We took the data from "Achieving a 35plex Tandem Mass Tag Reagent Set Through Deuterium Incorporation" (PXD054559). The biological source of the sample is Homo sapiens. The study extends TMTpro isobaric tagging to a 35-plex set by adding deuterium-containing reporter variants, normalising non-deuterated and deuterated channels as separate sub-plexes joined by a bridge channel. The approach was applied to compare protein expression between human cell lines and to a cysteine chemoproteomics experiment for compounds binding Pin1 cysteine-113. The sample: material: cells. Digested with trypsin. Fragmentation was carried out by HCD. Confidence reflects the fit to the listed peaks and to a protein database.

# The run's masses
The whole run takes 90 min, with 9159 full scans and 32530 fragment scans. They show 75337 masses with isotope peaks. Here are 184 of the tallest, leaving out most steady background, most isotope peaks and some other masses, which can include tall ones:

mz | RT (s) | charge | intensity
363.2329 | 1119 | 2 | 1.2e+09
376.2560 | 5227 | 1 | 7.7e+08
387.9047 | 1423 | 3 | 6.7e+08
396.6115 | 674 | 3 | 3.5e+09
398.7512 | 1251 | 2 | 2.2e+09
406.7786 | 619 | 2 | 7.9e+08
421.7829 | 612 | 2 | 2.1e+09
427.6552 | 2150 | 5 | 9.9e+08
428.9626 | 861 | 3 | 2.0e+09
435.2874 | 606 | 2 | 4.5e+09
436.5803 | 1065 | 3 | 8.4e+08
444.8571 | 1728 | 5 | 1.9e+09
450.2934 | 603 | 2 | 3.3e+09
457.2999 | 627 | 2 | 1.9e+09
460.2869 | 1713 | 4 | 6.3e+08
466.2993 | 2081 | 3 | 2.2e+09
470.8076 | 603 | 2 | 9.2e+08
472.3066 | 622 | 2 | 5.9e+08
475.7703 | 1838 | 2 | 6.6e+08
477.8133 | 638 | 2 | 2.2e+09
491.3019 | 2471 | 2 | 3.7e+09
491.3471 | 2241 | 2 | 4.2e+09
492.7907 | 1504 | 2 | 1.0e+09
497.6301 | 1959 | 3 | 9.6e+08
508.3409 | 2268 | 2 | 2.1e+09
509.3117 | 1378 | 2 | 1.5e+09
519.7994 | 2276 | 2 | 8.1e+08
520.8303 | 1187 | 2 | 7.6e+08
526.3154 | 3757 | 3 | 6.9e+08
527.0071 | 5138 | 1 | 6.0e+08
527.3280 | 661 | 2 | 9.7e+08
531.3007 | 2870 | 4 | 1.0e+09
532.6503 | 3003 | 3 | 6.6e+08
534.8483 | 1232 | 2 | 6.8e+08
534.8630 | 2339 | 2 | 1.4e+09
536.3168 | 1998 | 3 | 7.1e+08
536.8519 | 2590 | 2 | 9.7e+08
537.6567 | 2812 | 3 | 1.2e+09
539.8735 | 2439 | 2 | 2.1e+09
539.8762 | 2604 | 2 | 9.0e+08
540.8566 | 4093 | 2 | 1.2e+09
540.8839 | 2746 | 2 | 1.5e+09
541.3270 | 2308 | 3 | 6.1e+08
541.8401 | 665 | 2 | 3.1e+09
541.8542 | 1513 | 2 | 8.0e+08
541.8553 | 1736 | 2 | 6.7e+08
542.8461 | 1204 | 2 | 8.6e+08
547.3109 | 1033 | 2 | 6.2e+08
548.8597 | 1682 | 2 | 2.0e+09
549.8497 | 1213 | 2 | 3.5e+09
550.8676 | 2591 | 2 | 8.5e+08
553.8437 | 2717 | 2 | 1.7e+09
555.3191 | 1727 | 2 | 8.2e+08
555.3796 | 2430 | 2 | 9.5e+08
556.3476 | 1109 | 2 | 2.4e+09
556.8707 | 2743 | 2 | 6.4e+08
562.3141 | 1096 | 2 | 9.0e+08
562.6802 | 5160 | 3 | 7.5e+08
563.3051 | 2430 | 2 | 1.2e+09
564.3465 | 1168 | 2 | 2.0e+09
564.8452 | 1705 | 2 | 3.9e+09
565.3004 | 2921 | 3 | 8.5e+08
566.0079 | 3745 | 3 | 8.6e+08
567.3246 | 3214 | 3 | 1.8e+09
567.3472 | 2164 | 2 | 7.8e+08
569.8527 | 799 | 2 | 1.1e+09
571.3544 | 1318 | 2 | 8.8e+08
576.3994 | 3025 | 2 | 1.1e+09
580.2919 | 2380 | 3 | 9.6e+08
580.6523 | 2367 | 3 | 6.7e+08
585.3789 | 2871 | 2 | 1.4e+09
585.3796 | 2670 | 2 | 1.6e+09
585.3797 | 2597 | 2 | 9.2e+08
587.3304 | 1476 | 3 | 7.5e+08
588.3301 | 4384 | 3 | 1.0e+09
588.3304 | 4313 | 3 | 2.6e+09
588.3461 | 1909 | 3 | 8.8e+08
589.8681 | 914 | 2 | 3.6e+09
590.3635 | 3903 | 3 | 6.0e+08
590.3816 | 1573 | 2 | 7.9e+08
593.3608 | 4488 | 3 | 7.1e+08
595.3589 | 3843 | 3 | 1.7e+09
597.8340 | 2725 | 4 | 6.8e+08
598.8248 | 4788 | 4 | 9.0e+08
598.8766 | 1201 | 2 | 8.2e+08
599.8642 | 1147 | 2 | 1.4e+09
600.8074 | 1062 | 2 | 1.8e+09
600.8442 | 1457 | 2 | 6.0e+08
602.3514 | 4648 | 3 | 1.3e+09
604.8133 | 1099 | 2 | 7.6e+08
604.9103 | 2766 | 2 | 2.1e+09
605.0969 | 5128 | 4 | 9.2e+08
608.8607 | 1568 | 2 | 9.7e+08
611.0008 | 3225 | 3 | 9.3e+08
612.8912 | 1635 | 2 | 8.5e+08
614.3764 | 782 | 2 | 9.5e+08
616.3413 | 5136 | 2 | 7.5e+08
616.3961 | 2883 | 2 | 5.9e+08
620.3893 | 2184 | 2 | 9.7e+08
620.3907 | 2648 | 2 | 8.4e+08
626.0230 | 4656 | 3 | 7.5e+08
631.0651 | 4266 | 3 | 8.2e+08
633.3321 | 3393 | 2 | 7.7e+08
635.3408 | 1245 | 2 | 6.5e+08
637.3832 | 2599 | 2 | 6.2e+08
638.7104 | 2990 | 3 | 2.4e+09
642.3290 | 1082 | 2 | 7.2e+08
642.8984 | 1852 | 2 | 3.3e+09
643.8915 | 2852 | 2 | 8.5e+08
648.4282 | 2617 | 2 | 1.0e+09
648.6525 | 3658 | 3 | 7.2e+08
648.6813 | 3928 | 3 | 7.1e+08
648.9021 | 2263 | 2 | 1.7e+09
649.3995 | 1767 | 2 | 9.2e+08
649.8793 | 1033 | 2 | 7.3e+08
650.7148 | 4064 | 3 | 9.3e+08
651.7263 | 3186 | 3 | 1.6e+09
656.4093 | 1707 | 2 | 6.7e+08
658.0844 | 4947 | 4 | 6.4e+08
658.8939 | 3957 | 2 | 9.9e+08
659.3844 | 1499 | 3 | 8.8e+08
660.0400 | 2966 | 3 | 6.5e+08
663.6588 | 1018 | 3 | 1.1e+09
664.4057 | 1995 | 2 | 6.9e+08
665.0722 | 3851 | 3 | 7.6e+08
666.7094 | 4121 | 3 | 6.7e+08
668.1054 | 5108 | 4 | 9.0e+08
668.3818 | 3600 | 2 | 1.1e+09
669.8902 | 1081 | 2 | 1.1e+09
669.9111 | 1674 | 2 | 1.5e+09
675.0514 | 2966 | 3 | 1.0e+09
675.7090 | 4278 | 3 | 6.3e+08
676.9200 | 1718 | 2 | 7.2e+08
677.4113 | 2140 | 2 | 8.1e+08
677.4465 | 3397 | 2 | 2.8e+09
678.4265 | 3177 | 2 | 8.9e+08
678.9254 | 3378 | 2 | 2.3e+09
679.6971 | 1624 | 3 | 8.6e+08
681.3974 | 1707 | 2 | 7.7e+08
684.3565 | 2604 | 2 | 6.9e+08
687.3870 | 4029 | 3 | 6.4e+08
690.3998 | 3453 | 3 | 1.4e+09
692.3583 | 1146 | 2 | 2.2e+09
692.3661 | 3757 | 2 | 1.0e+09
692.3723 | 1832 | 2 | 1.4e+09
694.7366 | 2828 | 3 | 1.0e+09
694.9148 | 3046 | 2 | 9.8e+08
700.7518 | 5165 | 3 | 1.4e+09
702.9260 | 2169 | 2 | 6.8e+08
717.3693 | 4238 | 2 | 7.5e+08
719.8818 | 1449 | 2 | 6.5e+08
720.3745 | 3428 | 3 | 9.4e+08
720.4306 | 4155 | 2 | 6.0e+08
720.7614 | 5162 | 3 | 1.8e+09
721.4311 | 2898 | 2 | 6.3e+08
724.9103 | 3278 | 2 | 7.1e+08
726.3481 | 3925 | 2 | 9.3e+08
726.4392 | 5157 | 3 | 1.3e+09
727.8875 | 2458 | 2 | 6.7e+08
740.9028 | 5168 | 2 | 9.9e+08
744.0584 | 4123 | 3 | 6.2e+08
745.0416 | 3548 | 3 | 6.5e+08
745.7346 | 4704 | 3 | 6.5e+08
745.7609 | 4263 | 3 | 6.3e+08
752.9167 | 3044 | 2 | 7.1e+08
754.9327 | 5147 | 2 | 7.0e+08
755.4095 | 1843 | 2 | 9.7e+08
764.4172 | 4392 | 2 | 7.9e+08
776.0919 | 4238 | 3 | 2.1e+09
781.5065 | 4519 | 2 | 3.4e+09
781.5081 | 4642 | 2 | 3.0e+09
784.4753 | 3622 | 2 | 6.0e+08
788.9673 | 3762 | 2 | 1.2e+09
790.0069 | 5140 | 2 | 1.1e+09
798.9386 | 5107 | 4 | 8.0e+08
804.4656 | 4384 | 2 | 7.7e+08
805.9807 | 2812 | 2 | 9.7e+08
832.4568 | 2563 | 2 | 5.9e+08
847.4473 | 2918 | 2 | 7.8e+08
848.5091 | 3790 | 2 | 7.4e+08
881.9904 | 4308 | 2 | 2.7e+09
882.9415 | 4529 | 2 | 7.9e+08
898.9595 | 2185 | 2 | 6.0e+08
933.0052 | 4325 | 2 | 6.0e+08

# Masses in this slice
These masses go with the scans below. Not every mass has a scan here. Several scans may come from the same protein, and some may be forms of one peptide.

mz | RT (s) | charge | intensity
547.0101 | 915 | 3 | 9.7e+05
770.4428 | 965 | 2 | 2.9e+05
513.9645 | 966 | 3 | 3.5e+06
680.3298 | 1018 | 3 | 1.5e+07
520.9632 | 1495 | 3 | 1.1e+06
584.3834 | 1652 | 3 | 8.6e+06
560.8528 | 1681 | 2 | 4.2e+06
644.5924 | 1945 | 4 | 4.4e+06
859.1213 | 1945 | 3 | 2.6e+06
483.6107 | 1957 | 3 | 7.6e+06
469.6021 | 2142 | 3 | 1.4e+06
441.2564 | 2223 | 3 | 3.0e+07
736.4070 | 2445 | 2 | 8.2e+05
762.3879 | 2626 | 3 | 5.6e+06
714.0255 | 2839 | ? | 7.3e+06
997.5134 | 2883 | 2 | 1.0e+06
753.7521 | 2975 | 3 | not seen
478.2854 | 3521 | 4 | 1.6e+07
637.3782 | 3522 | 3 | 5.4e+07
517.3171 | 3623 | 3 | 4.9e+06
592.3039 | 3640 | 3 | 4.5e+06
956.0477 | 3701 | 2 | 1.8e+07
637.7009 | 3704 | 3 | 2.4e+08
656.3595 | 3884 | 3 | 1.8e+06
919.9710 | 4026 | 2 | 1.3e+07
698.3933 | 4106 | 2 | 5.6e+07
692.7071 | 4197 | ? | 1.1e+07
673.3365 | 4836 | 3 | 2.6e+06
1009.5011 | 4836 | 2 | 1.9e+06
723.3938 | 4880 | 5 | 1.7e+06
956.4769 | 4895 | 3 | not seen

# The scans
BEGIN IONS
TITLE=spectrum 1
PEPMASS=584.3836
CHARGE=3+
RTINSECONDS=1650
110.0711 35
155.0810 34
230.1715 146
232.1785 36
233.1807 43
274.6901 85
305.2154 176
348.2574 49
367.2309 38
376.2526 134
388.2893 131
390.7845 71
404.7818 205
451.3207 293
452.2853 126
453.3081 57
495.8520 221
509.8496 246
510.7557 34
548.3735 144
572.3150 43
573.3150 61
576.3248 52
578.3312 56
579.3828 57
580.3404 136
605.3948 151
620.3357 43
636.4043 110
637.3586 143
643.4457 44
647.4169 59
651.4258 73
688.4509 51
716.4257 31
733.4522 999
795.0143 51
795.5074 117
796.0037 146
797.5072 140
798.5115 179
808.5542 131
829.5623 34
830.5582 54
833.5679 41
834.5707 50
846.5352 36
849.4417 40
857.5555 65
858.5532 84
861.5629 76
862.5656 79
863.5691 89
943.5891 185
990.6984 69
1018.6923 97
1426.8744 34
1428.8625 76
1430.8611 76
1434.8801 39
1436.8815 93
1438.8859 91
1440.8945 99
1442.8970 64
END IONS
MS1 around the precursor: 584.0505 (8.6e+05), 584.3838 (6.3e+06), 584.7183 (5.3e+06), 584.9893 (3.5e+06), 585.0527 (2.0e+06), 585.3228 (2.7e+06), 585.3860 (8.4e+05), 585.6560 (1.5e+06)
Peak annotations: 451.3207: y1 | 579.3828: y2 | 636.4043: y3 | 733.4522: y4 | 367.2309: y4^2 | 846.5352: y5 | 943.5891: y6 | 688.4509: y7^2 | 376.2526: b1 | 808.5542: b2 | 404.7818: b2^2 | 453.3081: b3^2 | 1018.6923: b4 | 509.8496: b4^2 | 716.4257: y4-17 | 348.2574: a1 | 990.6984: a4 | 155.0810: int(PG) | 643.4457: int(K(+304.21)PI) | 305.2154: whole tag
Proposed peptides:
#1 (+304.21)-AK(+304.21)PIPGQK(+304.21) (prob. 0.99)

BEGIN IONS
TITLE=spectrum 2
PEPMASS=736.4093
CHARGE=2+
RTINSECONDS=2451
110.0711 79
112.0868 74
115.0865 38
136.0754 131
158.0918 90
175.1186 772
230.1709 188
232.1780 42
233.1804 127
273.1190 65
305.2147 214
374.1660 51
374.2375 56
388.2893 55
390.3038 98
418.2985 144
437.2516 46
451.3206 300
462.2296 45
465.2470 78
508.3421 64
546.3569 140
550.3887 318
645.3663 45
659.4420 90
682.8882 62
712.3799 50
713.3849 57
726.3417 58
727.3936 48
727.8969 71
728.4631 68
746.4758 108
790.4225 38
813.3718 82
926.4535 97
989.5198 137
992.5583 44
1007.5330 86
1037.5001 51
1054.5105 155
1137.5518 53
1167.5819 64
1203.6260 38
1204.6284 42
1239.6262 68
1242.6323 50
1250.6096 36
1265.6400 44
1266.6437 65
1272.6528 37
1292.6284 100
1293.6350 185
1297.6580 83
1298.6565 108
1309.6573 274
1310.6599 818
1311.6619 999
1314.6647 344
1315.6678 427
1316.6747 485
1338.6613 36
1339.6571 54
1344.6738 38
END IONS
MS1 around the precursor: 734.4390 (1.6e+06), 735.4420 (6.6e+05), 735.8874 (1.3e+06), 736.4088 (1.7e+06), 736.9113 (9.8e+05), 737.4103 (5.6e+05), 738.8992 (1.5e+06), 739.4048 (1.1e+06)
Peak annotations: 175.1186: y1 | 462.2296: y4 | 726.3417: y6 | 813.3718: y7 | 926.4535: y8 | 1054.5105: y9 | 418.2985: b1 | 546.3569: b2 | 659.4420: b3 | 746.4758: b4 | 158.0918: y1-17 | 273.1190: y2-17 | 374.1660: y3-17 | 728.4631: b4-18 | 390.3038: a1 | 727.8969: precursor-17^2 | 112.0868: imm(R-17) | 136.0754: imm(Y) | 305.2147: whole tag
Proposed peptides:
#1 (+304.21)-LQLSYTATDR (prob. 0.99)

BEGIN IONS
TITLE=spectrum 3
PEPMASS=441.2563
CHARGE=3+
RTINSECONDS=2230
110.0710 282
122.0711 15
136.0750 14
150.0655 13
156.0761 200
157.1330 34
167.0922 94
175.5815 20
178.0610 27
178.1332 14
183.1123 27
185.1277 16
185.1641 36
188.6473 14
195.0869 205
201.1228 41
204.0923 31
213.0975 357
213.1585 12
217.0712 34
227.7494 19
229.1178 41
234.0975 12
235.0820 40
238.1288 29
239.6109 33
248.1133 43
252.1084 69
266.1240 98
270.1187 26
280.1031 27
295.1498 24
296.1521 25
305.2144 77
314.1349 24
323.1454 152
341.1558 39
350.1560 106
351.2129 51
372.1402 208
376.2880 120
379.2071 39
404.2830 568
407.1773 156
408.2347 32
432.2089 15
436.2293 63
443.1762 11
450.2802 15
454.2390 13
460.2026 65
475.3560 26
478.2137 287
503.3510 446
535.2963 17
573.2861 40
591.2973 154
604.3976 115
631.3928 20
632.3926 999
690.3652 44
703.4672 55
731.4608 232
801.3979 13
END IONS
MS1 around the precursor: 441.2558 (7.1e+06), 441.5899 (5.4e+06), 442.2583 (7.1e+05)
Peak annotations: 156.0761: y1 | 213.0975: y2 | 350.1560: y3 | 175.5815: y3^2 | 407.1773: y4 | 204.0923: y4^2 | 478.2137: y5 | 239.6109: y5^2 | 591.2973: y6 | 296.1521: y6^2 | 690.3652: y7 | 404.2830: b1 | 503.3510: b2 | 632.3926: b3 | 731.4608: b4 | 195.0869: y2-18 | 801.3979: y8-18 | 376.2880: a1 | 475.3560: a2 | 604.3976: a3 | 703.4672: a4 | 157.1330: int(LA-28) | 185.1277: int(LA) | 185.1641: int(VL-28) | 201.1228: int(VE-28) | 213.1585: int(VL) | 229.1178: int(VE) | 252.1084: int(GHG) | 266.1240: int(AGH) | 323.1454: int(AGHG) | 379.2071: int(LAGH) | 110.0710: imm(H) | 305.2144: whole tag
Proposed peptides:
#1 (+304.21)-VVEVLAGHGH (prob. 0.99)

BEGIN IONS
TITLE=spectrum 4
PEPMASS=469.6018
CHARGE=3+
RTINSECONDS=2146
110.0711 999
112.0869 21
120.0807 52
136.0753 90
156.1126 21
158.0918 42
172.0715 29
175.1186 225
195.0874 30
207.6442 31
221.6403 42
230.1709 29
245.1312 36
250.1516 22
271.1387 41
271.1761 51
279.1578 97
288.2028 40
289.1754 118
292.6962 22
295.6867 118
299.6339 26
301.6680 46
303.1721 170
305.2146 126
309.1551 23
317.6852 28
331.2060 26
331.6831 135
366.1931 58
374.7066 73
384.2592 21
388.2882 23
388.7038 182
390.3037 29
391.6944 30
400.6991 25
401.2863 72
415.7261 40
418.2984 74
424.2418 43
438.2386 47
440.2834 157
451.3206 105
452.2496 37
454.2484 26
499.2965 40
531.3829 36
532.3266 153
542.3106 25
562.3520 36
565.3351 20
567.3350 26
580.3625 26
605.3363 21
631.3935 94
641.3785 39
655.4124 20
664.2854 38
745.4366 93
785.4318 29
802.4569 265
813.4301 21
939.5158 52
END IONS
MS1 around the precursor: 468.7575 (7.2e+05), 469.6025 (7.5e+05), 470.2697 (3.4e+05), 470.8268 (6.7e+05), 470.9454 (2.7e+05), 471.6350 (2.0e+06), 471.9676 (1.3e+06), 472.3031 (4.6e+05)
Peak annotations: 175.1186: y1 | 288.2028: y2 | 401.2863: y3 | 532.3266: y4 | 631.3935: y5 | 745.4366: y6 | 802.4569: y7 | 939.5158: y8 | 605.3363: b2 | 303.1721: b2^2 | 331.6831: b3^2 | 388.7038: b4^2 | 438.2386: b5^2 | 158.0918: y1-17 | 271.1761: y2-17 | 384.2592: y3-17 | 785.4318: y7-17 | 440.2834: a1 | 172.0715: int(GN) | 195.0874: int(HG) | 245.1312: int(ML) | 271.1387: int(GNV) | 110.0711: imm(H) | 112.0869: imm(R-17) | 136.0753: imm(Y) | 305.2146: whole tag
Proposed peptides:
#1 (+304.21)-YHGNVMLLR (prob. 0.99)

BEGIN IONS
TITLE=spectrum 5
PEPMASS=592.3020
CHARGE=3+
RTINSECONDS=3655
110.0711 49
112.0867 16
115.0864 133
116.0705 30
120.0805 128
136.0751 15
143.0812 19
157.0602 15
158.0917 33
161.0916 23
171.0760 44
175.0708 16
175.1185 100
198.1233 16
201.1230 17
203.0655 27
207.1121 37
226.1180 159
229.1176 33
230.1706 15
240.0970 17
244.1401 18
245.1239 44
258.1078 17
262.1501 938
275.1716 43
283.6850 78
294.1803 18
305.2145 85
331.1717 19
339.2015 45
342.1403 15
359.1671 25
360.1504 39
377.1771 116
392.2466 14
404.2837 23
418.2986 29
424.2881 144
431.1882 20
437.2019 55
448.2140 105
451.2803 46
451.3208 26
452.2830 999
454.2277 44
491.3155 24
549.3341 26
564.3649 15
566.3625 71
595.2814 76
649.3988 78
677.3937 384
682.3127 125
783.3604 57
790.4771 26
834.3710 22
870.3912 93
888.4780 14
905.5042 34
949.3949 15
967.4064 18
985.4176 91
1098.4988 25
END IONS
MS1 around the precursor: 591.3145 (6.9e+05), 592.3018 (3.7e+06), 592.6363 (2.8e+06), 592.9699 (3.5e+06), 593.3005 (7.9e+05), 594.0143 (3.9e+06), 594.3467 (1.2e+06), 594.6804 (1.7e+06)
Peak annotations: 175.1185: y1 | 262.1501: y2 | 377.1771: y3 | 448.2140: y4 | 595.2814: y5 | 682.3127: y6 | 783.3604: y7 | 870.3912: y8 | 985.4176: y9 | 1098.4988: y10 | 452.2830: b1 | 549.3341: b2 | 677.3937: b3 | 790.4771: b4 | 905.5042: b5 | 158.0917: y1-17 | 244.1401: y2-18 | 245.1239: y2-17 | 359.1671: y3-18 | 360.1504: y3-17 | 431.1882: y4-17 | 967.4064: y9-18 | 888.4780: b5-17 | 424.2881: a1 | 649.3988: a3 | 175.0708: int(DS-28) | 198.1233: int(PQ-28) | 201.1230: int(LD-28) | 203.0655: int(DS) | 226.1180: int(PQ) | 229.1176: int(LD) | 339.2015: int(PQL) | 454.2277: int(PQLD) | 112.0867: imm(R-17) | 120.0805: imm(F) | 305.2145: whole tag
Proposed peptides:
#1 (+304.21)-FPQLDSTSFAN(+0.98)SR (prob. 0.99)

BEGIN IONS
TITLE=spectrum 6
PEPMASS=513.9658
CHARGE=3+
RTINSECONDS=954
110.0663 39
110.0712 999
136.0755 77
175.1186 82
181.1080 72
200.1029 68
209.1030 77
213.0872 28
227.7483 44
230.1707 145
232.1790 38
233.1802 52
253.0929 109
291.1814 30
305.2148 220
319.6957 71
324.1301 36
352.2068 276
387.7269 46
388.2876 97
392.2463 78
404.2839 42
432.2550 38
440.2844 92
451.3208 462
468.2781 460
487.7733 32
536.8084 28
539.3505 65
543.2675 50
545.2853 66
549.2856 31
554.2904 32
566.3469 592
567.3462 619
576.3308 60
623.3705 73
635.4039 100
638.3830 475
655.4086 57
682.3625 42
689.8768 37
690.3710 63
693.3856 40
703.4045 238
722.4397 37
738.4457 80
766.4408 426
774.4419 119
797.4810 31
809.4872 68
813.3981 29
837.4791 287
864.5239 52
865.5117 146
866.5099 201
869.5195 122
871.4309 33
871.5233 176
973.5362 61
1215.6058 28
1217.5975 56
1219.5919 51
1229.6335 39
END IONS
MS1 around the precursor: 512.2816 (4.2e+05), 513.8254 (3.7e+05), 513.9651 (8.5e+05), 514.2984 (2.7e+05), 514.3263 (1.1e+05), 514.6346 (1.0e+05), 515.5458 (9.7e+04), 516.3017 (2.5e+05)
Peak annotations: 451.3208: y1 | 566.3469: y2 | 703.4045: y3 | 352.2068: y3^2 | 774.4419: y4 | 387.7269: y4^2 | 973.5362: y6 | 536.8084: y7^2 | 468.2781: b1 | 567.3462: b2 | 638.3830: b3 | 766.4408: b4 | 837.4791: b5 | 487.7733: b6^2 | 545.2853: b7^2 | 440.2844: a1 | 539.3505: a2 | 738.4457: a4 | 809.4872: a5 | 181.1080: int(AH-28) | 200.1029: int(AQ) | 209.1030: int(AH) | 253.0929: int(HD) | 324.1301: int(AHD) | 110.0712: imm(H) | 136.0755: imm(Y) | 305.2148: whole tag
Proposed peptides:
#1 (+304.21)-YVAQAHDK(+304.21) (prob. 0.99)

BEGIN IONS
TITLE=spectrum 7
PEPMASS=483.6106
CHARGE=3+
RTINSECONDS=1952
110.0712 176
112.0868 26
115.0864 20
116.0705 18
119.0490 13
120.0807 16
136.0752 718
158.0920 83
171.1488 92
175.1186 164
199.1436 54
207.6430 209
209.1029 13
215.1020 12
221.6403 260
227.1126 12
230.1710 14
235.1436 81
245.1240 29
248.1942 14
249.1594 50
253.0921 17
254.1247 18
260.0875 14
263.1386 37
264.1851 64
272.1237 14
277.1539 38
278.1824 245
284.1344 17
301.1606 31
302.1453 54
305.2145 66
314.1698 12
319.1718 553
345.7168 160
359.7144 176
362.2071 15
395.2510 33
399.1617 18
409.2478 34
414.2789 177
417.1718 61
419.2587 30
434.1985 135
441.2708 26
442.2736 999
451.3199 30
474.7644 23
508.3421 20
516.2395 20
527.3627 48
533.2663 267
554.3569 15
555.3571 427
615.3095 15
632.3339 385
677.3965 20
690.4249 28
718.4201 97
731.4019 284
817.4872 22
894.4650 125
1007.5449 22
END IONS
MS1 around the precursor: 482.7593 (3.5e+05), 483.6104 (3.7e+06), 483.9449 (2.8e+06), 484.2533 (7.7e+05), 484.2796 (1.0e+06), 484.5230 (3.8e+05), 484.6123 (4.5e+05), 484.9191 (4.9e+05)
Peak annotations: 175.1186: y1 | 319.1718: y3 | 434.1985: y4 | 533.2663: y5 | 632.3339: y6 | 731.4019: y7 | 894.4650: y8 | 1007.5449: y9 | 442.2736: b1 | 221.6403: b1^2 | 555.3571: b2 | 278.1824: b2^2 | 718.4201: b3 | 359.7144: b3^2 | 817.4872: b4 | 409.2478: b4^2 | 158.0920: y1-17 | 245.1240: y2-17 | 301.1606: y3-18 | 302.1453: y3-17 | 417.1718: y4-17 | 516.2395: y5-17 | 615.3095: y6-17 | 414.2789: a1 | 527.3627: a2 | 690.4249: a3 | 171.1488: int(VV-28) | 199.1436: int(VV) | 215.1020: int(VD) | 235.1436: int(YV-28) | 249.1594: int(LY-28) | 260.0875: int(DGS) | 263.1386: int(YV) | 272.1237: int(VDG) | 277.1539: int(LY) | 314.1698: int(VVD) | 362.2071: int(YVV) | 110.0712: imm(H) | 112.0868: imm(R-17) | 136.0752: imm(Y) | 305.2145: whole tag
Proposed peptides:
#1 (+304.21)-HLYVVVDGSR (prob. 0.99)

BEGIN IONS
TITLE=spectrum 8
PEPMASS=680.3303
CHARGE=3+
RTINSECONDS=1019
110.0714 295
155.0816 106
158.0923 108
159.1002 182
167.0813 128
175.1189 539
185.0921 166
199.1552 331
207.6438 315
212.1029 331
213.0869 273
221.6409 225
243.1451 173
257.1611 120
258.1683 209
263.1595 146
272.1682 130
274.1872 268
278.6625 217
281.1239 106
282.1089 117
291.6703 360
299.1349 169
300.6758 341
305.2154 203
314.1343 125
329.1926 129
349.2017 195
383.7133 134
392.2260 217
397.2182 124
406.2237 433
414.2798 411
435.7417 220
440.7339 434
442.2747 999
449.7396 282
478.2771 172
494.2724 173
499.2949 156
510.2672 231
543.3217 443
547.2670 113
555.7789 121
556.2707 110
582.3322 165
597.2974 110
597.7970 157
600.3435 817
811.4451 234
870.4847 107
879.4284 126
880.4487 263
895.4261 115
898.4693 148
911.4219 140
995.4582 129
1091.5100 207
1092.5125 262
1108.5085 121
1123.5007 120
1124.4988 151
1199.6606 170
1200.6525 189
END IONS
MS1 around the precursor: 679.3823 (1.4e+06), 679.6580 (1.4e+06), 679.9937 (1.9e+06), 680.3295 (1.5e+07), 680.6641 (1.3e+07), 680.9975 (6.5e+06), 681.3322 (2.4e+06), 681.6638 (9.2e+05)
Peak annotations: -
Proposed peptides: unknown

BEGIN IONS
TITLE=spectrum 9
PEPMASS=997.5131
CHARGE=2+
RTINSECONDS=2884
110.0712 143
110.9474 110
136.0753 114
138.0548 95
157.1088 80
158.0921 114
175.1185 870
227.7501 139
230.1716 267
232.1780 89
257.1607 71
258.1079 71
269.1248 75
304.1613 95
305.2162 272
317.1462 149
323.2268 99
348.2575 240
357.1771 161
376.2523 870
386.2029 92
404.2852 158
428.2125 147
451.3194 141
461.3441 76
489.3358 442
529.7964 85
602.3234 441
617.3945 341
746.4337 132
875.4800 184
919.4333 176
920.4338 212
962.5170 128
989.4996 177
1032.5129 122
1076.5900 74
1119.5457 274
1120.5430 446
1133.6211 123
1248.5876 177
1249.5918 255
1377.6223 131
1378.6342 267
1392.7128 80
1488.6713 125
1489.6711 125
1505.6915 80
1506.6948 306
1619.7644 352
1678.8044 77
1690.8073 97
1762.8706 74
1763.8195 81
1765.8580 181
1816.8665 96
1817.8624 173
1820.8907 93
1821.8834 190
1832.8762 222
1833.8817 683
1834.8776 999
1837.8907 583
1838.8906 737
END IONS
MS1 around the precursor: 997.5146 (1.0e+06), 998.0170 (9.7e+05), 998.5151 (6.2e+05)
Peak annotations: 175.1185: y1 | 304.1613: y2 | 602.3234: y5 | 919.4333: y8 | 1032.5129: y9 | 1119.5457: y10 | 1248.5876: y11 | 1377.6223: y12 | 1505.6915: y13 | 376.2523: b1 | 489.3358: b2 | 617.3945: b3 | 746.4337: b4 | 875.4800: b5 | 962.5170: b6 | 1392.7128: b10 | 157.1088: y1-18 | 158.0921: y1-17 | 386.2029: y3-17 | 1488.6713: y13-17 | 348.2575: a1 | 461.3441: a2 | 357.1771: int(QVE) | 428.2125: int(EAQV) | 305.2162: whole tag | 1249.5918: y11 isotope | 1489.6711: y13-17 isotope
Proposed peptides:
#1 (+304.21)-ALQEESLGMEAQVER (prob. 0.99)

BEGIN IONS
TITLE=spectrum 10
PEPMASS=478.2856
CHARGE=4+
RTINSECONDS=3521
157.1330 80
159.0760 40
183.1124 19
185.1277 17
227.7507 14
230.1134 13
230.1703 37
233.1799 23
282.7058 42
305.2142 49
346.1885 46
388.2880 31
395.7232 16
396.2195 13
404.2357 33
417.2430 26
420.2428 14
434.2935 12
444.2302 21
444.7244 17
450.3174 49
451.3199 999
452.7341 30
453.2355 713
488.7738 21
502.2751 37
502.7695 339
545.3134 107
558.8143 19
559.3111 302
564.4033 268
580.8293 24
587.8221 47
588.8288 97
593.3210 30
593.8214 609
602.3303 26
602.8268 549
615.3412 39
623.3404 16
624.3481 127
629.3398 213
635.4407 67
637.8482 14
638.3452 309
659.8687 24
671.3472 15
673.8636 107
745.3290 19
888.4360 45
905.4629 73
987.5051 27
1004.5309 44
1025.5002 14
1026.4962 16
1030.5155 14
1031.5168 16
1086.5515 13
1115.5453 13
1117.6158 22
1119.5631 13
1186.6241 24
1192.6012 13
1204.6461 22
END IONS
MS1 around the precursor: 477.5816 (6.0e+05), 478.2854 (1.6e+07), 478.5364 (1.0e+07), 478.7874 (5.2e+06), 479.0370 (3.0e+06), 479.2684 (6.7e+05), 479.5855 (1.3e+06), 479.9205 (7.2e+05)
Peak annotations: 451.3199: y1 | 564.4033: y2 | 282.7058: y2^2 | 635.4407: y3 | 420.2428: b1 | 346.1885: b3^2 | 395.7232: b4^2 | 905.4629: b5 | 453.2355: b5^2 | 1004.5309: b6 | 502.7695: b6^2 | 1117.6158: b7 | 559.3111: b7^2 | 1204.6461: b8 | 602.8268: b8^2 | 638.3452: b9^2 | 673.8636: b10^2 | 434.2935: y1-17 | 888.4360: b5-17 | 444.2302: b5-18^2 | 444.7244: b5-17^2 | 987.5051: b6-17 | 593.8214: b8-18^2 | 629.3398: b9-18^2 | 157.1330: int(AL-28) | 159.0760: int(SA) | 185.1277: int(AL) | 230.1134: int(SAA) | 305.2142: whole tag
Proposed peptides:
#1 (+304.21)-DRDVDVLSAALK(+304.21) (prob. 0.99)

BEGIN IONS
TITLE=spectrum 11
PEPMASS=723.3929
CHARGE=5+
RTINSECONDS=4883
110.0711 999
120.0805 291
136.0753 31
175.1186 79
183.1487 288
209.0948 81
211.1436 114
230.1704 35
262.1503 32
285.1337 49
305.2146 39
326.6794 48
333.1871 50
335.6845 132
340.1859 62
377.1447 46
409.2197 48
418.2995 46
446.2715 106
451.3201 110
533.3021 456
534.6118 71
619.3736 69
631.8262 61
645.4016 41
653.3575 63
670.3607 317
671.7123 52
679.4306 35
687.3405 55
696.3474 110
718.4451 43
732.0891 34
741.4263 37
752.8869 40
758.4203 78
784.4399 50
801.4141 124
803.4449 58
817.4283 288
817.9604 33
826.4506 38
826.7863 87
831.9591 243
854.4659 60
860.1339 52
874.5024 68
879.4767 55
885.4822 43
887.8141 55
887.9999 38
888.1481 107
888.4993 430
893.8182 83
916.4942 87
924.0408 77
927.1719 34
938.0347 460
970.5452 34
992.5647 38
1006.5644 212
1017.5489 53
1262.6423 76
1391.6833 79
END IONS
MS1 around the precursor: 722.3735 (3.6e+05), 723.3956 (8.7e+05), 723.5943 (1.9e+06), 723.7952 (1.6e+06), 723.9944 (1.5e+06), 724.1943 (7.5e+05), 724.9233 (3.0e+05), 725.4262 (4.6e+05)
Peak annotations: 175.1186: y1 | 262.1503: y2 | 333.1871: y3 | 446.2715: y4 | 533.3021: y5 | 670.3607: y6 | 335.6845: y6^2 | 817.4283: y7 | 409.2197: y7^2 | 916.4942: y8 | 1017.5489: y9 | 1262.6423: y12 | 631.8262: y12^2 | 1391.6833: y13 | 696.3474: y13^2 | 752.8869: y14^2 | 801.4141: y15^2 | 534.6118: y15^3 | 418.2995: b1 | 619.3736: b3 | 718.4451: b4 | 653.3575: b9^2 | 758.4203: b11^2 | 831.9591: b12^2 | 888.4993: b13^2 | 938.0347: b14^2 | 1006.5644: b15^2 | 741.4263: b17^3 | 784.4399: b18^3 | 803.4449: b19^3 | 326.6794: y6-18^2 | 687.3405: y13-18^2 | 183.1487: int(PL-28) | 211.1436: int(PL) | 285.1337: int(FH) | 340.1859: int(PIE) | 110.0711: imm(H) | 120.0805: imm(F) | 305.2146: whole tag
Proposed peptides:
#1 (+304.21)-LNSVQSSERPLFLVHPIEGSTTVFHSLASR (prob. 0.99)

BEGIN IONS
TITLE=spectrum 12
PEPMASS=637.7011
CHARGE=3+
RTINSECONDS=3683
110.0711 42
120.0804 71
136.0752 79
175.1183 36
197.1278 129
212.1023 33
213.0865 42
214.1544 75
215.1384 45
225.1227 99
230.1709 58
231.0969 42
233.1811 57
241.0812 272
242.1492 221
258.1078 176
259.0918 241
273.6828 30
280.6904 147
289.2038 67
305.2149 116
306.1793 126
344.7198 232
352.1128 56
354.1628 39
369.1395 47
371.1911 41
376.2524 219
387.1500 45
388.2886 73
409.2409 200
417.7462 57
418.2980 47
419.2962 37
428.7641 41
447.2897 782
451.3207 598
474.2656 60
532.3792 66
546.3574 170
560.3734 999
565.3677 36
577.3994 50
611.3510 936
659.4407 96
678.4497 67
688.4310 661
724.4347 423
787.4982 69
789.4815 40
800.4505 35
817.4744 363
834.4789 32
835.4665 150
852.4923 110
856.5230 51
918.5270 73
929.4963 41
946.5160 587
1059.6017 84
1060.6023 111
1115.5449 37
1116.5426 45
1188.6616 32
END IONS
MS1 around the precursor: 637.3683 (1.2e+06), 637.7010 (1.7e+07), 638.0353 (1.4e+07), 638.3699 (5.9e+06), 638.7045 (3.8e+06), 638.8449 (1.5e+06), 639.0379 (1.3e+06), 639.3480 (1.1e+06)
Peak annotations: 451.3207: y1 | 611.3510: y2 | 306.1793: y2^2 | 724.4347: y3 | 852.4923: y4 | 376.2524: b1 | 447.2897: b2 | 560.3734: b3 | 688.4310: b4 | 817.4744: b5 | 946.5160: b6 | 1059.6017: b7 | 834.4789: y4-18 | 835.4665: y4-17 | 800.4505: b5-17 | 929.4963: b6-17 | 419.2962: a2 | 532.3792: a3 | 789.4815: a5 | 918.5270: a6 | 214.1544: int(LQ-28) | 231.0969: int(EE-28) | 241.0812: int(EE-18) | 242.1492: int(LQ) | 258.1078: int(QE) | 259.0918: int(EE) | 369.1395: int(QEE-18) | 371.1911: int(LQE) | 387.1500: int(QEE) | 305.2149: whole tag | 1060.6023: b7 isotope
Proposed peptides:
#1 (+304.21)-AALQEELQLC(+57.02)K(+304.21) (prob. 0.99)

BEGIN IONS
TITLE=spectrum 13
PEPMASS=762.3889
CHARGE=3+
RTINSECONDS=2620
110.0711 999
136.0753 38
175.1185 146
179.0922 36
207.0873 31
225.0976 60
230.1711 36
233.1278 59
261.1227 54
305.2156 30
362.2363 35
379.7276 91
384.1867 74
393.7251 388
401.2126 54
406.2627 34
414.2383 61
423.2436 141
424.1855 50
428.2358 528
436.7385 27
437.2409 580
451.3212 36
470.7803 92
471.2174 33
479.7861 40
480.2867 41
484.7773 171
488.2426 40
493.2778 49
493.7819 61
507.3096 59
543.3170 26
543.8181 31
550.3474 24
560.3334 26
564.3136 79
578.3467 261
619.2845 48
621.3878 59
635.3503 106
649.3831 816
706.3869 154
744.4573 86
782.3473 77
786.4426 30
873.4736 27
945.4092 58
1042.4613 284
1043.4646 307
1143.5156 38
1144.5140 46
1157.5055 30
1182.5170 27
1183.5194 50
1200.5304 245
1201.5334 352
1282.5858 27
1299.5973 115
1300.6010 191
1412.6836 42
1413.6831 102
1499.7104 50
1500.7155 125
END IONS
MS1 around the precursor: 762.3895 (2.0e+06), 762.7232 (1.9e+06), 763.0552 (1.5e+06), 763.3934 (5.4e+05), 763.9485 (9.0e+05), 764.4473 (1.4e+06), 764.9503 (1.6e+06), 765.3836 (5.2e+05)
Peak annotations: 175.1185: y1 | 401.2126: y3 | 488.2426: y4 | 619.2845: y5 | 782.3473: y6 | 945.4092: y7 | 1042.4613: y8 | 1143.5156: y9 | 1200.5304: y10 | 1299.5973: y11 | 1412.6836: y12 | 1499.7104: y13 | 406.2627: b1 | 507.3096: b2 | 578.3467: b3 | 649.3831: b4 | 786.4426: b5 | 393.7251: b5^2 | 873.4736: b6 | 437.2409: b6^2 | 493.7819: b7^2 | 543.3170: b8^2 | 384.1867: y3-17 | 471.2174: y4-17 | 1182.5170: y10-18 | 1183.5194: y10-17 | 1282.5858: y11-17 | 560.3334: b3-18 | 428.2358: b6-18^2 | 484.7773: b7-18^2 | 550.3474: a3 | 621.3878: a4 | 207.0873: int(HS-18) | 225.0976: int(HS) | 233.1278: int(PY-28) | 261.1227: int(PY) | 424.1855: int(PYY) | 110.0711: imm(H) | 136.0753: imm(Y) | 305.2156: whole tag | 543.8181: b8^2 isotope | 1043.4646: y8 isotope | 1144.5140: y9 isotope | 1201.5334: y10 isotope
Proposed peptides:
#1 (+304.21)-TTAAHSLVGTPYYMSPER (prob. 0.99)

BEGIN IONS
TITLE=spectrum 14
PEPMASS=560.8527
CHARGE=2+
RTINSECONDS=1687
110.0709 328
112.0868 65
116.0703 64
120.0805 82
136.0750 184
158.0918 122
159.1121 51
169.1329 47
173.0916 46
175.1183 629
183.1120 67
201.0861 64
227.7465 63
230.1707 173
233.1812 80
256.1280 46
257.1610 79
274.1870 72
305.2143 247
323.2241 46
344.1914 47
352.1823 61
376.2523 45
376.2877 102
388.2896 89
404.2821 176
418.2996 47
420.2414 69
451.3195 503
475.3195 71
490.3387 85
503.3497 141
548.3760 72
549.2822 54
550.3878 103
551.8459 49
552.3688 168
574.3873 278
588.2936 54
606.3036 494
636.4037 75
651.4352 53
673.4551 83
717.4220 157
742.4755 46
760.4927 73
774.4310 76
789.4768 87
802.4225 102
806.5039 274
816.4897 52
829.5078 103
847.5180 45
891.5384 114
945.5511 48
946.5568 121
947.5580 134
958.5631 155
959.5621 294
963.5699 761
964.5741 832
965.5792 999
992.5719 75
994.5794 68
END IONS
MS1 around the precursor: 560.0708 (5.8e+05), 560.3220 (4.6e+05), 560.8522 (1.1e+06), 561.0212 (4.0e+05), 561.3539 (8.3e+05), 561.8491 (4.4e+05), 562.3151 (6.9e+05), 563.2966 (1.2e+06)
Peak annotations: 175.1183: y1 | 274.1870: y2 | 717.4220: y7 | 404.2821: b1 | 503.3497: b2 | 574.3873: b3 | 673.4551: b4 | 760.4927: b5 | 847.5180: b6 | 158.0918: y1-17 | 257.1610: y2-17 | 344.1914: y3-17 | 742.4755: b5-18 | 829.5078: b6-18 | 376.2877: a1 | 551.8459: precursor-18^2 | 112.0868: imm(R-17) | 305.2143: whole tag
Proposed peptides:
#1 (+304.21)-VVAVSSVR (prob. 0.99)

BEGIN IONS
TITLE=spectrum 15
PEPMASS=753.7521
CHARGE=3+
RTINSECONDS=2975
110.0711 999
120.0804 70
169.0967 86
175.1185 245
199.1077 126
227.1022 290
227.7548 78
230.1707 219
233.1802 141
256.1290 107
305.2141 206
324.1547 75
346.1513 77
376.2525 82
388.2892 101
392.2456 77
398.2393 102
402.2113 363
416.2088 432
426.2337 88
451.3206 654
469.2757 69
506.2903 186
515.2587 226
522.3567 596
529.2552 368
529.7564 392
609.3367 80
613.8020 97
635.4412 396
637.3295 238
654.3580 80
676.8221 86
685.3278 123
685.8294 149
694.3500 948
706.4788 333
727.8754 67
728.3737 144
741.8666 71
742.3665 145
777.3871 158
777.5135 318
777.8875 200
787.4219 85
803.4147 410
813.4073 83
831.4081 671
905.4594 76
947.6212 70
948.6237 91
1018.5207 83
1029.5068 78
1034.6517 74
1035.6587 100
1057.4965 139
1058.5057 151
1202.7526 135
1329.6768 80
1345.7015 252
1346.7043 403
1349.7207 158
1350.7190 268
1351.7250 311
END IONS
Peak annotations: 451.3206: y1 | 522.3567: y2 | 635.4412: y3 | 706.4788: y4 | 777.5135: y5 | 947.6212: y7 | 1034.6517: y8 | 1202.7526: y10 | 392.2456: b1 | 506.2903: b2 | 637.3295: b3 | 694.3500: b4 | 831.4081: b5 | 416.2088: b5^2 | 1057.4965: b7 | 529.2552: b7^2 | 685.3278: b11^2 | 741.8666: b12^2 | 777.3871: b13^2 | 813.4073: b5-18 | 609.3367: a3 | 803.4147: a5 | 1029.5068: a7 | 169.0967: int(PA) | 199.1077: int(PE-28) | 227.1022: int(PE) | 256.1290: int(PAS) | 324.1547: int(PEP) | 426.2337: int(PASGL) | 110.0711: imm(H) | 305.2141: whole tag | 529.7564: b7^2 isotope | 685.8294: b11^2 isotope | 777.8875: b13^2 isotope | 1058.5057: b7 isotope
Proposed peptides:
#1 (+304.21)-SNMGHPEPASGLAALAK(+304.21) (prob. 0.99)

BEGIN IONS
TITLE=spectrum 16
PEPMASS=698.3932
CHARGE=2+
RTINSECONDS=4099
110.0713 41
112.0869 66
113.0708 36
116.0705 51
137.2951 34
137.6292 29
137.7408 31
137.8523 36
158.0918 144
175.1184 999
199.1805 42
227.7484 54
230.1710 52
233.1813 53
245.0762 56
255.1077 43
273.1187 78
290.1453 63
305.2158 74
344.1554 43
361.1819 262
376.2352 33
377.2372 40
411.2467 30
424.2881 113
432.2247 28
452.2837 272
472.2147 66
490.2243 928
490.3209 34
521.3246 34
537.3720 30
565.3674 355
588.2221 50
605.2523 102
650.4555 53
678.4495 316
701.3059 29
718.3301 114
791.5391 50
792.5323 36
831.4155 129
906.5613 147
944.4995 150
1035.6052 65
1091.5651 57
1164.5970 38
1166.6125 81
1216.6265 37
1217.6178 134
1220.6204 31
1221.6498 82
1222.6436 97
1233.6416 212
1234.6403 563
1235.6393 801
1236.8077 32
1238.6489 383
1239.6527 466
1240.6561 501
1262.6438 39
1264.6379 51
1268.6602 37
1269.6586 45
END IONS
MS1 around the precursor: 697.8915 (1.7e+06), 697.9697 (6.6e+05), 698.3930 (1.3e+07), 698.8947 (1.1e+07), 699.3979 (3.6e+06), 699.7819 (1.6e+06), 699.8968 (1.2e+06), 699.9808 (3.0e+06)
Peak annotations: 175.1184: y1 | 290.1453: y2 | 361.1819: y3 | 490.2243: y4 | 605.2523: y5 | 718.3301: y6 | 831.4155: y7 | 944.4995: y8 | 452.2837: b1 | 565.3674: b2 | 678.4495: b3 | 791.5391: b4 | 906.5613: b5 | 1035.6052: b6 | 1221.6498: b8 | 158.0918: y1-17 | 273.1187: y2-17 | 344.1554: y3-17 | 472.2147: y4-18 | 588.2221: y5-17 | 701.3059: y6-17 | 424.2881: a1 | 537.3720: a2 | 650.4555: a3 | 245.0762: int(DE) | 112.0869: imm(R-17) | 305.2158: whole tag | 1222.6436: b8 isotope
Proposed peptides:
#1 (+304.21)-FLIIDEADR (prob. 0.99)

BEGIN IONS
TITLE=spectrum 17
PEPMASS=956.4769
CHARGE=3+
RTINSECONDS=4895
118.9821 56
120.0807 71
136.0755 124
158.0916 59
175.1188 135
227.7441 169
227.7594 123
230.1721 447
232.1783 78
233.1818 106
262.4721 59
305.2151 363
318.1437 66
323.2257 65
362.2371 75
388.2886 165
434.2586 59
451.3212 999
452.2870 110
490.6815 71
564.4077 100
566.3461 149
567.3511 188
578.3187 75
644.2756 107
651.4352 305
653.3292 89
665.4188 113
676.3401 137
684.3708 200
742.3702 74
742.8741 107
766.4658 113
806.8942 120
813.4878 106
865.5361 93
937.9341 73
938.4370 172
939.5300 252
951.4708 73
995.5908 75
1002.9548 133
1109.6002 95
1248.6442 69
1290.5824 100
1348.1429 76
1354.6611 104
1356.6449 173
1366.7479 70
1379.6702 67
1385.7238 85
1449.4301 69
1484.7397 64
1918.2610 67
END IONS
Peak annotations: -
Proposed peptides: no reliable match

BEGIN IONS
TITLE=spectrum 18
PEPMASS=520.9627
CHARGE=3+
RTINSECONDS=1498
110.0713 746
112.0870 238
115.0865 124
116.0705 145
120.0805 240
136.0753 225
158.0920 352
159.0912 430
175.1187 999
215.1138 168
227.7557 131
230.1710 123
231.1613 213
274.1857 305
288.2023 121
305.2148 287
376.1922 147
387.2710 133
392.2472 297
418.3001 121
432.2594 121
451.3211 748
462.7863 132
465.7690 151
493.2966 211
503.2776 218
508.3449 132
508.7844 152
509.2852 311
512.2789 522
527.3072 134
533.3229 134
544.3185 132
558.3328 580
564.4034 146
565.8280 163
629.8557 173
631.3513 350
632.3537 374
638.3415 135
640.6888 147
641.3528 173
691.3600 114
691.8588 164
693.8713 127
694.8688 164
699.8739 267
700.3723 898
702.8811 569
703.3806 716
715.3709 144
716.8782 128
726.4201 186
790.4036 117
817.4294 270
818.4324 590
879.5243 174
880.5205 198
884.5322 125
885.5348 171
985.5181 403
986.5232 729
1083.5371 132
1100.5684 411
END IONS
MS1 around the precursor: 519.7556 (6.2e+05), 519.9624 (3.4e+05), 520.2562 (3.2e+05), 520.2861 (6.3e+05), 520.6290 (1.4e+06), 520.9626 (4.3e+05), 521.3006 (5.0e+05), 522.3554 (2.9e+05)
Peak annotations: 175.1187: y1 | 544.3185: y5 | 631.3513: y6 | 817.4294: y7 | 985.5181: y9 | 231.1613: b1^2 | 508.7844: b6^2 | 158.0920: y1-17 | 215.1138: y2-17 | 558.3328: b2-17 | 726.4201: b4-17 | 112.0870: imm(R-17) | 159.0912: imm(W) | 305.2148: whole tag | 509.2852: b6^2 isotope | 632.3537: y6 isotope | 818.4324: y7 isotope | 986.5232: y9 isotope
Proposed peptides:
#1 (+304.21)-RNPAWSLQAGR picked at isotope +1 (prob. 0.99)

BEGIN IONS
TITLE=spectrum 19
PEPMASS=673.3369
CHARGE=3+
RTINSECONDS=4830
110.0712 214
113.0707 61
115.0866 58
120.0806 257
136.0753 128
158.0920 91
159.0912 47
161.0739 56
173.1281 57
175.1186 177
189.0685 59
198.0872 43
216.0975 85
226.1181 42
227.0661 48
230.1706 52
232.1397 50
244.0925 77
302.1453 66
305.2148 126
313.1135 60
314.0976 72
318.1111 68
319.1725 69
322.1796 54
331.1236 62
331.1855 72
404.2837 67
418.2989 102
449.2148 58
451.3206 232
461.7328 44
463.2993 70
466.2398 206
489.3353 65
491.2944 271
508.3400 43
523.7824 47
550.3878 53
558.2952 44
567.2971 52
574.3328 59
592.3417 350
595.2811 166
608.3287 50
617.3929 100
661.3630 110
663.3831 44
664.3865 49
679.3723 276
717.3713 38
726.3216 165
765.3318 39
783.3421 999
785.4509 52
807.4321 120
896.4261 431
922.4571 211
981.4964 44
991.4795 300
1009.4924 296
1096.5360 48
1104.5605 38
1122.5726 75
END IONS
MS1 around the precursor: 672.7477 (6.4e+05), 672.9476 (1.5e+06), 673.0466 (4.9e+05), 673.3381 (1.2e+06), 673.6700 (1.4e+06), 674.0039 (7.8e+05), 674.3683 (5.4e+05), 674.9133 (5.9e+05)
Peak annotations: 175.1186: y1 | 232.1397: y2 | 319.1725: y3 | 466.2398: y4 | 595.2811: y5 | 726.3216: y6 | 783.3421: y7 | 896.4261: y8 | 1096.5360: y10 | 491.2944: b1 | 592.3417: b2 | 679.3723: b3 | 807.4321: b4 | 922.4571: b5 | 1009.4924: b6 | 1122.5726: b7 | 158.0920: y1-17 | 302.1453: y3-17 | 449.2148: y4-17 | 765.3318: y7-18 | 574.3328: b2-18 | 661.3630: b3-18 | 991.4795: b6-18 | 1104.5605: b7-18 | 463.2993: a1 | 981.4964: a6 | 161.0739: int(GM-28) | 189.0685: int(GM) | 198.0872: int(SQ-18) | 216.0975: int(SQ) | 244.0925: int(QD) | 313.1135: int(SQD-18) | 318.1111: int(GME) | 331.1236: int(SQD) | 120.0806: imm(F) | 159.0912: imm(W) | 305.2148: whole tag
Proposed peptides:
#1 (+304.21)-WTSQDSLLGMEFSGR (prob. 0.99)

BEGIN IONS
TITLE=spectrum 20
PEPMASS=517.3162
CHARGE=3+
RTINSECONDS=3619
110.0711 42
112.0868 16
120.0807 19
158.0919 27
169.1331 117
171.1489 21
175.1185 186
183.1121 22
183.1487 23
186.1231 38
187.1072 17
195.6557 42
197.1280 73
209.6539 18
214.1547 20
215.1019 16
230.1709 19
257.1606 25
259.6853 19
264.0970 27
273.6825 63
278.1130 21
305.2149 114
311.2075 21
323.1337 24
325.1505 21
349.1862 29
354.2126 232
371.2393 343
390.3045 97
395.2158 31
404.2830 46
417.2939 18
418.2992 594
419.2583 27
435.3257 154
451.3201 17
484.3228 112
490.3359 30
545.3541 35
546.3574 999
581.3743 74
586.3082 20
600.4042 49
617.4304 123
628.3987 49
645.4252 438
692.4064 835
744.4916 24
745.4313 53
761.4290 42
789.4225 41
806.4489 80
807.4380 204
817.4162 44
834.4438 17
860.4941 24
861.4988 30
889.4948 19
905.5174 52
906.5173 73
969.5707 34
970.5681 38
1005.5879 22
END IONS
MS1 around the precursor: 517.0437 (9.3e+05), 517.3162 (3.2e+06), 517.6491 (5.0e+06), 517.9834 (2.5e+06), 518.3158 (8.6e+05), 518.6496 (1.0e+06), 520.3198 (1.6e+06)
Peak annotations: 175.1185: y1 | 371.2393: y3 | 186.1231: y3^2 | 484.3228: y4 | 581.3743: y5 | 806.4489: y7 | 905.5174: y8 | 418.2992: b1 | 546.3574: b2 | 645.4252: b3 | 744.4916: b4 | 969.5707: b6 | 158.0919: y1-17 | 257.1606: y2-17 | 354.2126: y3-17 | 692.4064: y6-17 | 789.4225: y7-17 | 395.2158: y7-17^2 | 628.3987: b3-17 | 390.3045: a1 | 617.4304: a3 | 169.1331: int(PV-28) | 197.1280: int(PV) | 323.1337: int(D(-18.01)QP) | 325.1505: int(VD(-18.01)Q) | 112.0868: imm(R-17) | 305.2149: whole tag | 970.5681: b6 isotope
Proposed peptides:
#1 (+304.21)-LQVVD(-18.01)QPLPVR (prob. 0.90)

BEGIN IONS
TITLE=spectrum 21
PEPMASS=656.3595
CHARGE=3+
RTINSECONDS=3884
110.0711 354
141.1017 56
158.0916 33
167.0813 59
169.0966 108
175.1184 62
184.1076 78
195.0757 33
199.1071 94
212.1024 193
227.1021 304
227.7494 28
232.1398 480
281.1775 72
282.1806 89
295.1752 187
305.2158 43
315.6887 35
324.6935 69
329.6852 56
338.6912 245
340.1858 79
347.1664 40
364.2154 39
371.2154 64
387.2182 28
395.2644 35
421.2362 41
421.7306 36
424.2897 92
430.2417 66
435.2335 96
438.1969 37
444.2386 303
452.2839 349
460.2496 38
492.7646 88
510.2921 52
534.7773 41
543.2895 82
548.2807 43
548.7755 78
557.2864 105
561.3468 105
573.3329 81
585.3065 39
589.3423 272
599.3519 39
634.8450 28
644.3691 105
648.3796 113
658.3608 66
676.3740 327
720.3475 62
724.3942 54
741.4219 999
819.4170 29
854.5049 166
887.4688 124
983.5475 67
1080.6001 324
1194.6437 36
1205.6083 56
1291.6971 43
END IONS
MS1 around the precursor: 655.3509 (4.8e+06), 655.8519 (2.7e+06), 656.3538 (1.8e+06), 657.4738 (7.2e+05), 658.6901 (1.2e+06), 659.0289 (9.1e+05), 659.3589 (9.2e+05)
Peak annotations: 175.1184: y1 | 232.1398: y2 | 347.1664: y3 | 460.2496: y4 | 573.3329: y5 | 644.3691: y6 | 741.4219: y7 | 371.2154: y7^2 | 854.5049: y8 | 983.5475: y9 | 1080.6001: y10 | 1194.6437: y11 | 1291.6971: y12 | 452.2839: b1 | 589.3423: b2 | 295.1752: b2^2 | 676.3740: b3 | 338.6912: b3^2 | 387.2182: b4^2 | 887.4688: b5 | 444.2386: b5^2 | 492.7646: b6^2 | 557.2864: b7^2 | 158.0916: y1-17 | 724.3942: y7-17 | 658.3608: b3-18 | 329.6852: b3-18^2 | 435.2335: b5-18^2 | 548.2807: b7-18^2 | 548.7755: b7-17^2 | 424.2897: a1 | 561.3468: a2 | 648.3796: a3 | 141.1017: int(PA-28) | 169.0966: int(PA) | 184.1076: int(PN-28) | 199.1071: int(PE-28) | 212.1024: int(PN) | 227.1021: int(PE) | 282.1806: int(IPA) | 340.1858: int(PEI) | 395.2644: int(IPAL) | 438.1969: int(PNPE) | 510.2921: int(PALLD) | 110.0711: imm(H) | 305.2158: whole tag
Proposed peptides:
#1 (+304.21)-FHSPNPEIPALLDGR (prob. 0.99)

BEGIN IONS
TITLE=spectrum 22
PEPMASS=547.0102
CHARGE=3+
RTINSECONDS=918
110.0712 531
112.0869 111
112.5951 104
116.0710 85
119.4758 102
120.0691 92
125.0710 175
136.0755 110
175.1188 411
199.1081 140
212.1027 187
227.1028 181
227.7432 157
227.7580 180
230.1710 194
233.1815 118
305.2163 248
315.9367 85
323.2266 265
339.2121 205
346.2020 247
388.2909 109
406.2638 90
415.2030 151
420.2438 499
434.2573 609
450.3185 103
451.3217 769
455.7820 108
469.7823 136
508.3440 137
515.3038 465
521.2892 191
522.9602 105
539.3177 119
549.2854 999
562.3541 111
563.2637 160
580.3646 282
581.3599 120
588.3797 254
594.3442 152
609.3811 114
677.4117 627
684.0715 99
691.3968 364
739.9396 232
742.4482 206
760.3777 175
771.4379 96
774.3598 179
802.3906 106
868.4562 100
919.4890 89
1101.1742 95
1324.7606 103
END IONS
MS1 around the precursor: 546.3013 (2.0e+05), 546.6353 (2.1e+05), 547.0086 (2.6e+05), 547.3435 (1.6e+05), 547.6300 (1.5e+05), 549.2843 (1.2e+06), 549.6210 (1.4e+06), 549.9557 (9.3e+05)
Peak annotations: -
Proposed peptides: none found

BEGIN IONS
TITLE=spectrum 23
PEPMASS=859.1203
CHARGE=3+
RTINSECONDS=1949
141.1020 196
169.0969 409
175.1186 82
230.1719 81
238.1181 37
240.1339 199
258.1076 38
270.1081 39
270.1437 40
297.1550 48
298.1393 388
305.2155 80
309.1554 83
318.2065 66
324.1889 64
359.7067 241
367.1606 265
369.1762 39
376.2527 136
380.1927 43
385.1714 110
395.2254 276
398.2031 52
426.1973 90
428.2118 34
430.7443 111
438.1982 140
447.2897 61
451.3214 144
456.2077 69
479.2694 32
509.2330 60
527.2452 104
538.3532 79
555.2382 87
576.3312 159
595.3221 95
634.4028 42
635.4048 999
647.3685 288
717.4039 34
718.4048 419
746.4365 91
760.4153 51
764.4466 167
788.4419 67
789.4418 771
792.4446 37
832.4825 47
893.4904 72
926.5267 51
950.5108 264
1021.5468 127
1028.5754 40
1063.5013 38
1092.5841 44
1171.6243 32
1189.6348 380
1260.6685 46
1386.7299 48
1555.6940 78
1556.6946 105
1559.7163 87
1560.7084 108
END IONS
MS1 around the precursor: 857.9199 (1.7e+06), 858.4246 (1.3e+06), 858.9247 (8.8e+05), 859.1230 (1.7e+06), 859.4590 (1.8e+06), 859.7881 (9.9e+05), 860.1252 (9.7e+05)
Peak annotations: 451.3214: y1 | 538.3532: y2 | 635.4048: y3 | 318.2065: y3^2 | 764.4466: y4 | 893.4904: y5 | 950.5108: y6 | 1021.5468: y7 | 1092.5841: y8 | 1189.6348: y9 | 595.3221: y9^2 | 1260.6685: y10 | 376.2527: b1 | 447.2897: b2 | 576.3312: b3 | 647.3685: b4 | 718.4048: b5 | 789.4418: b6 | 1028.5754: b9 | 1386.7299: b13 | 746.4365: y4-18 | 1171.6243: y9-18 | 141.1020: int(AP-28) | 169.0969: int(AP) | 240.1339: int(AAP) | 258.1076: int(AGE) | 297.1550: int(PAAG) | 298.1393: int(PAE) | 369.1762: int(APAE) | 385.1714: int(PAES) | 426.1973: int(PAAGE) | 456.2077: int(PAESA) | 527.2452: int(PAESAA) | 555.2382: int(PAAGEE) | 305.2155: whole tag
Proposed peptides:
#1 (+304.21)-AAEAAAAPAESAAPAAGEEPSK(+304.21) (prob. 0.99)

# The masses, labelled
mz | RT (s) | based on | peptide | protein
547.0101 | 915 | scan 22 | unknown | -
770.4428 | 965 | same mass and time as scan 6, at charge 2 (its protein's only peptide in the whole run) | (+304.21)-YVAQAHDK(+304.21) | TRAP1 (rests on one peptide)
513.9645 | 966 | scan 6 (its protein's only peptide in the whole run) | (+304.21)-YVAQAHDK(+304.21) | TRAP1 (rests on one peptide)
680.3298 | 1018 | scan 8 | unknown | -
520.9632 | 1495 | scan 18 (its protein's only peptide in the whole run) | (+304.21)-RNPAWSLQAGR picked at isotope +1 | TRAP1 (rests on one peptide)
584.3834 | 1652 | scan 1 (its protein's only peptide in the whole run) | (+304.21)-AK(+304.21)PIPGQK(+304.21) | JMY (rests on one peptide)
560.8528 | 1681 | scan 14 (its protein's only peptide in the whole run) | (+304.21)-VVAVSSVR | ZC3HAV1L (rests on one peptide)
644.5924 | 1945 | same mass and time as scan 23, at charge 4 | (+304.21)-AAEAAAAPAESAAPAAGEEPSK(+304.21) | BASP1
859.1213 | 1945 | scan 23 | (+304.21)-AAEAAAAPAESAAPAAGEEPSK(+304.21) | BASP1
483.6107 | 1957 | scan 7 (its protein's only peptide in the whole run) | (+304.21)-HLYVVVDGSR | GTF2H2C (or a close relative) (rests on one peptide)
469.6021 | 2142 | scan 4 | (+304.21)-YHGNVMLLR | FASN
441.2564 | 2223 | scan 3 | (+304.21)-VVEVLAGHGH | FASN
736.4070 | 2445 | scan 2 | (+304.21)-LQLSYTATDR | FASN
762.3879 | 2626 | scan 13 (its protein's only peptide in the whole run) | (+304.21)-TTAAHSLVGTPYYMSPER | NEK6 (or a close relative) (rests on one peptide)
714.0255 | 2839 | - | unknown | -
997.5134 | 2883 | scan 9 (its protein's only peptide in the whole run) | (+304.21)-ALQEESLGMEAQVER | KIF18B (rests on one peptide)
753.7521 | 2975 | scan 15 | (+304.21)-SNMGHPEPASGLAALAK(+304.21) | FASN
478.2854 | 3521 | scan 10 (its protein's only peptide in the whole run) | (+304.21)-DRDVDVLSAALK(+304.21) | CCDC51 (rests on one peptide)
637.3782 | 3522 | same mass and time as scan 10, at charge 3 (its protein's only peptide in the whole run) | (+304.21)-DRDVDVLSAALK(+304.21) | CCDC51 (rests on one peptide)
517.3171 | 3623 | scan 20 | (+304.21)-LQVVD(-18.01)QPLPVR | FASN
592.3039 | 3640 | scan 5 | (+304.21)-FPQLDSTSFAN(+0.98)SR | FASN
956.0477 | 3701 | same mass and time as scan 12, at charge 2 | (+304.21)-AALQEELQLC(+57.02)K(+304.21) | FASN
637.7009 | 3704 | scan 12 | (+304.21)-AALQEELQLC(+57.02)K(+304.21) | FASN
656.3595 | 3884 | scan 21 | (+304.21)-FHSPNPEIPALLDGR | FASN
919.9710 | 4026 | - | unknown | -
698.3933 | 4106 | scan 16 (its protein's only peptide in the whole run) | (+304.21)-FLIIDEADR | DDX51 (rests on one peptide)
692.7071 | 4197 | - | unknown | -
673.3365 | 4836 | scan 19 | (+304.21)-WTSQDSLLGMEFSGR | FASN
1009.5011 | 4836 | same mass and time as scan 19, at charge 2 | (+304.21)-WTSQDSLLGMEFSGR | FASN
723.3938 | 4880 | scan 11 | (+304.21)-LNSVQSSERPLFLVHPIEGSTTVFHSLASR | FASN
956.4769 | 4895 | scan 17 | unknown | -

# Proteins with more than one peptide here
- Scans 2, 3, 4, 5, 11, 12, 15, 19, 20 and 21: 10 peptides of Fatty acid synthase (FASN, P49327). These scans cover residues 327-343, 359-384, 1132-1142, 1242-1251, 1266-1275, 1592-1606, 1712-1724, 2234-2263 and 2439-2447 of its 2511 residues.
- Scans 6 and 18: 2 peptides of Heat shock protein 75 kDa, mitochondrial (TRAP1, Q12931). These scans cover residues 47-57 and 317-324 of its 704 residues.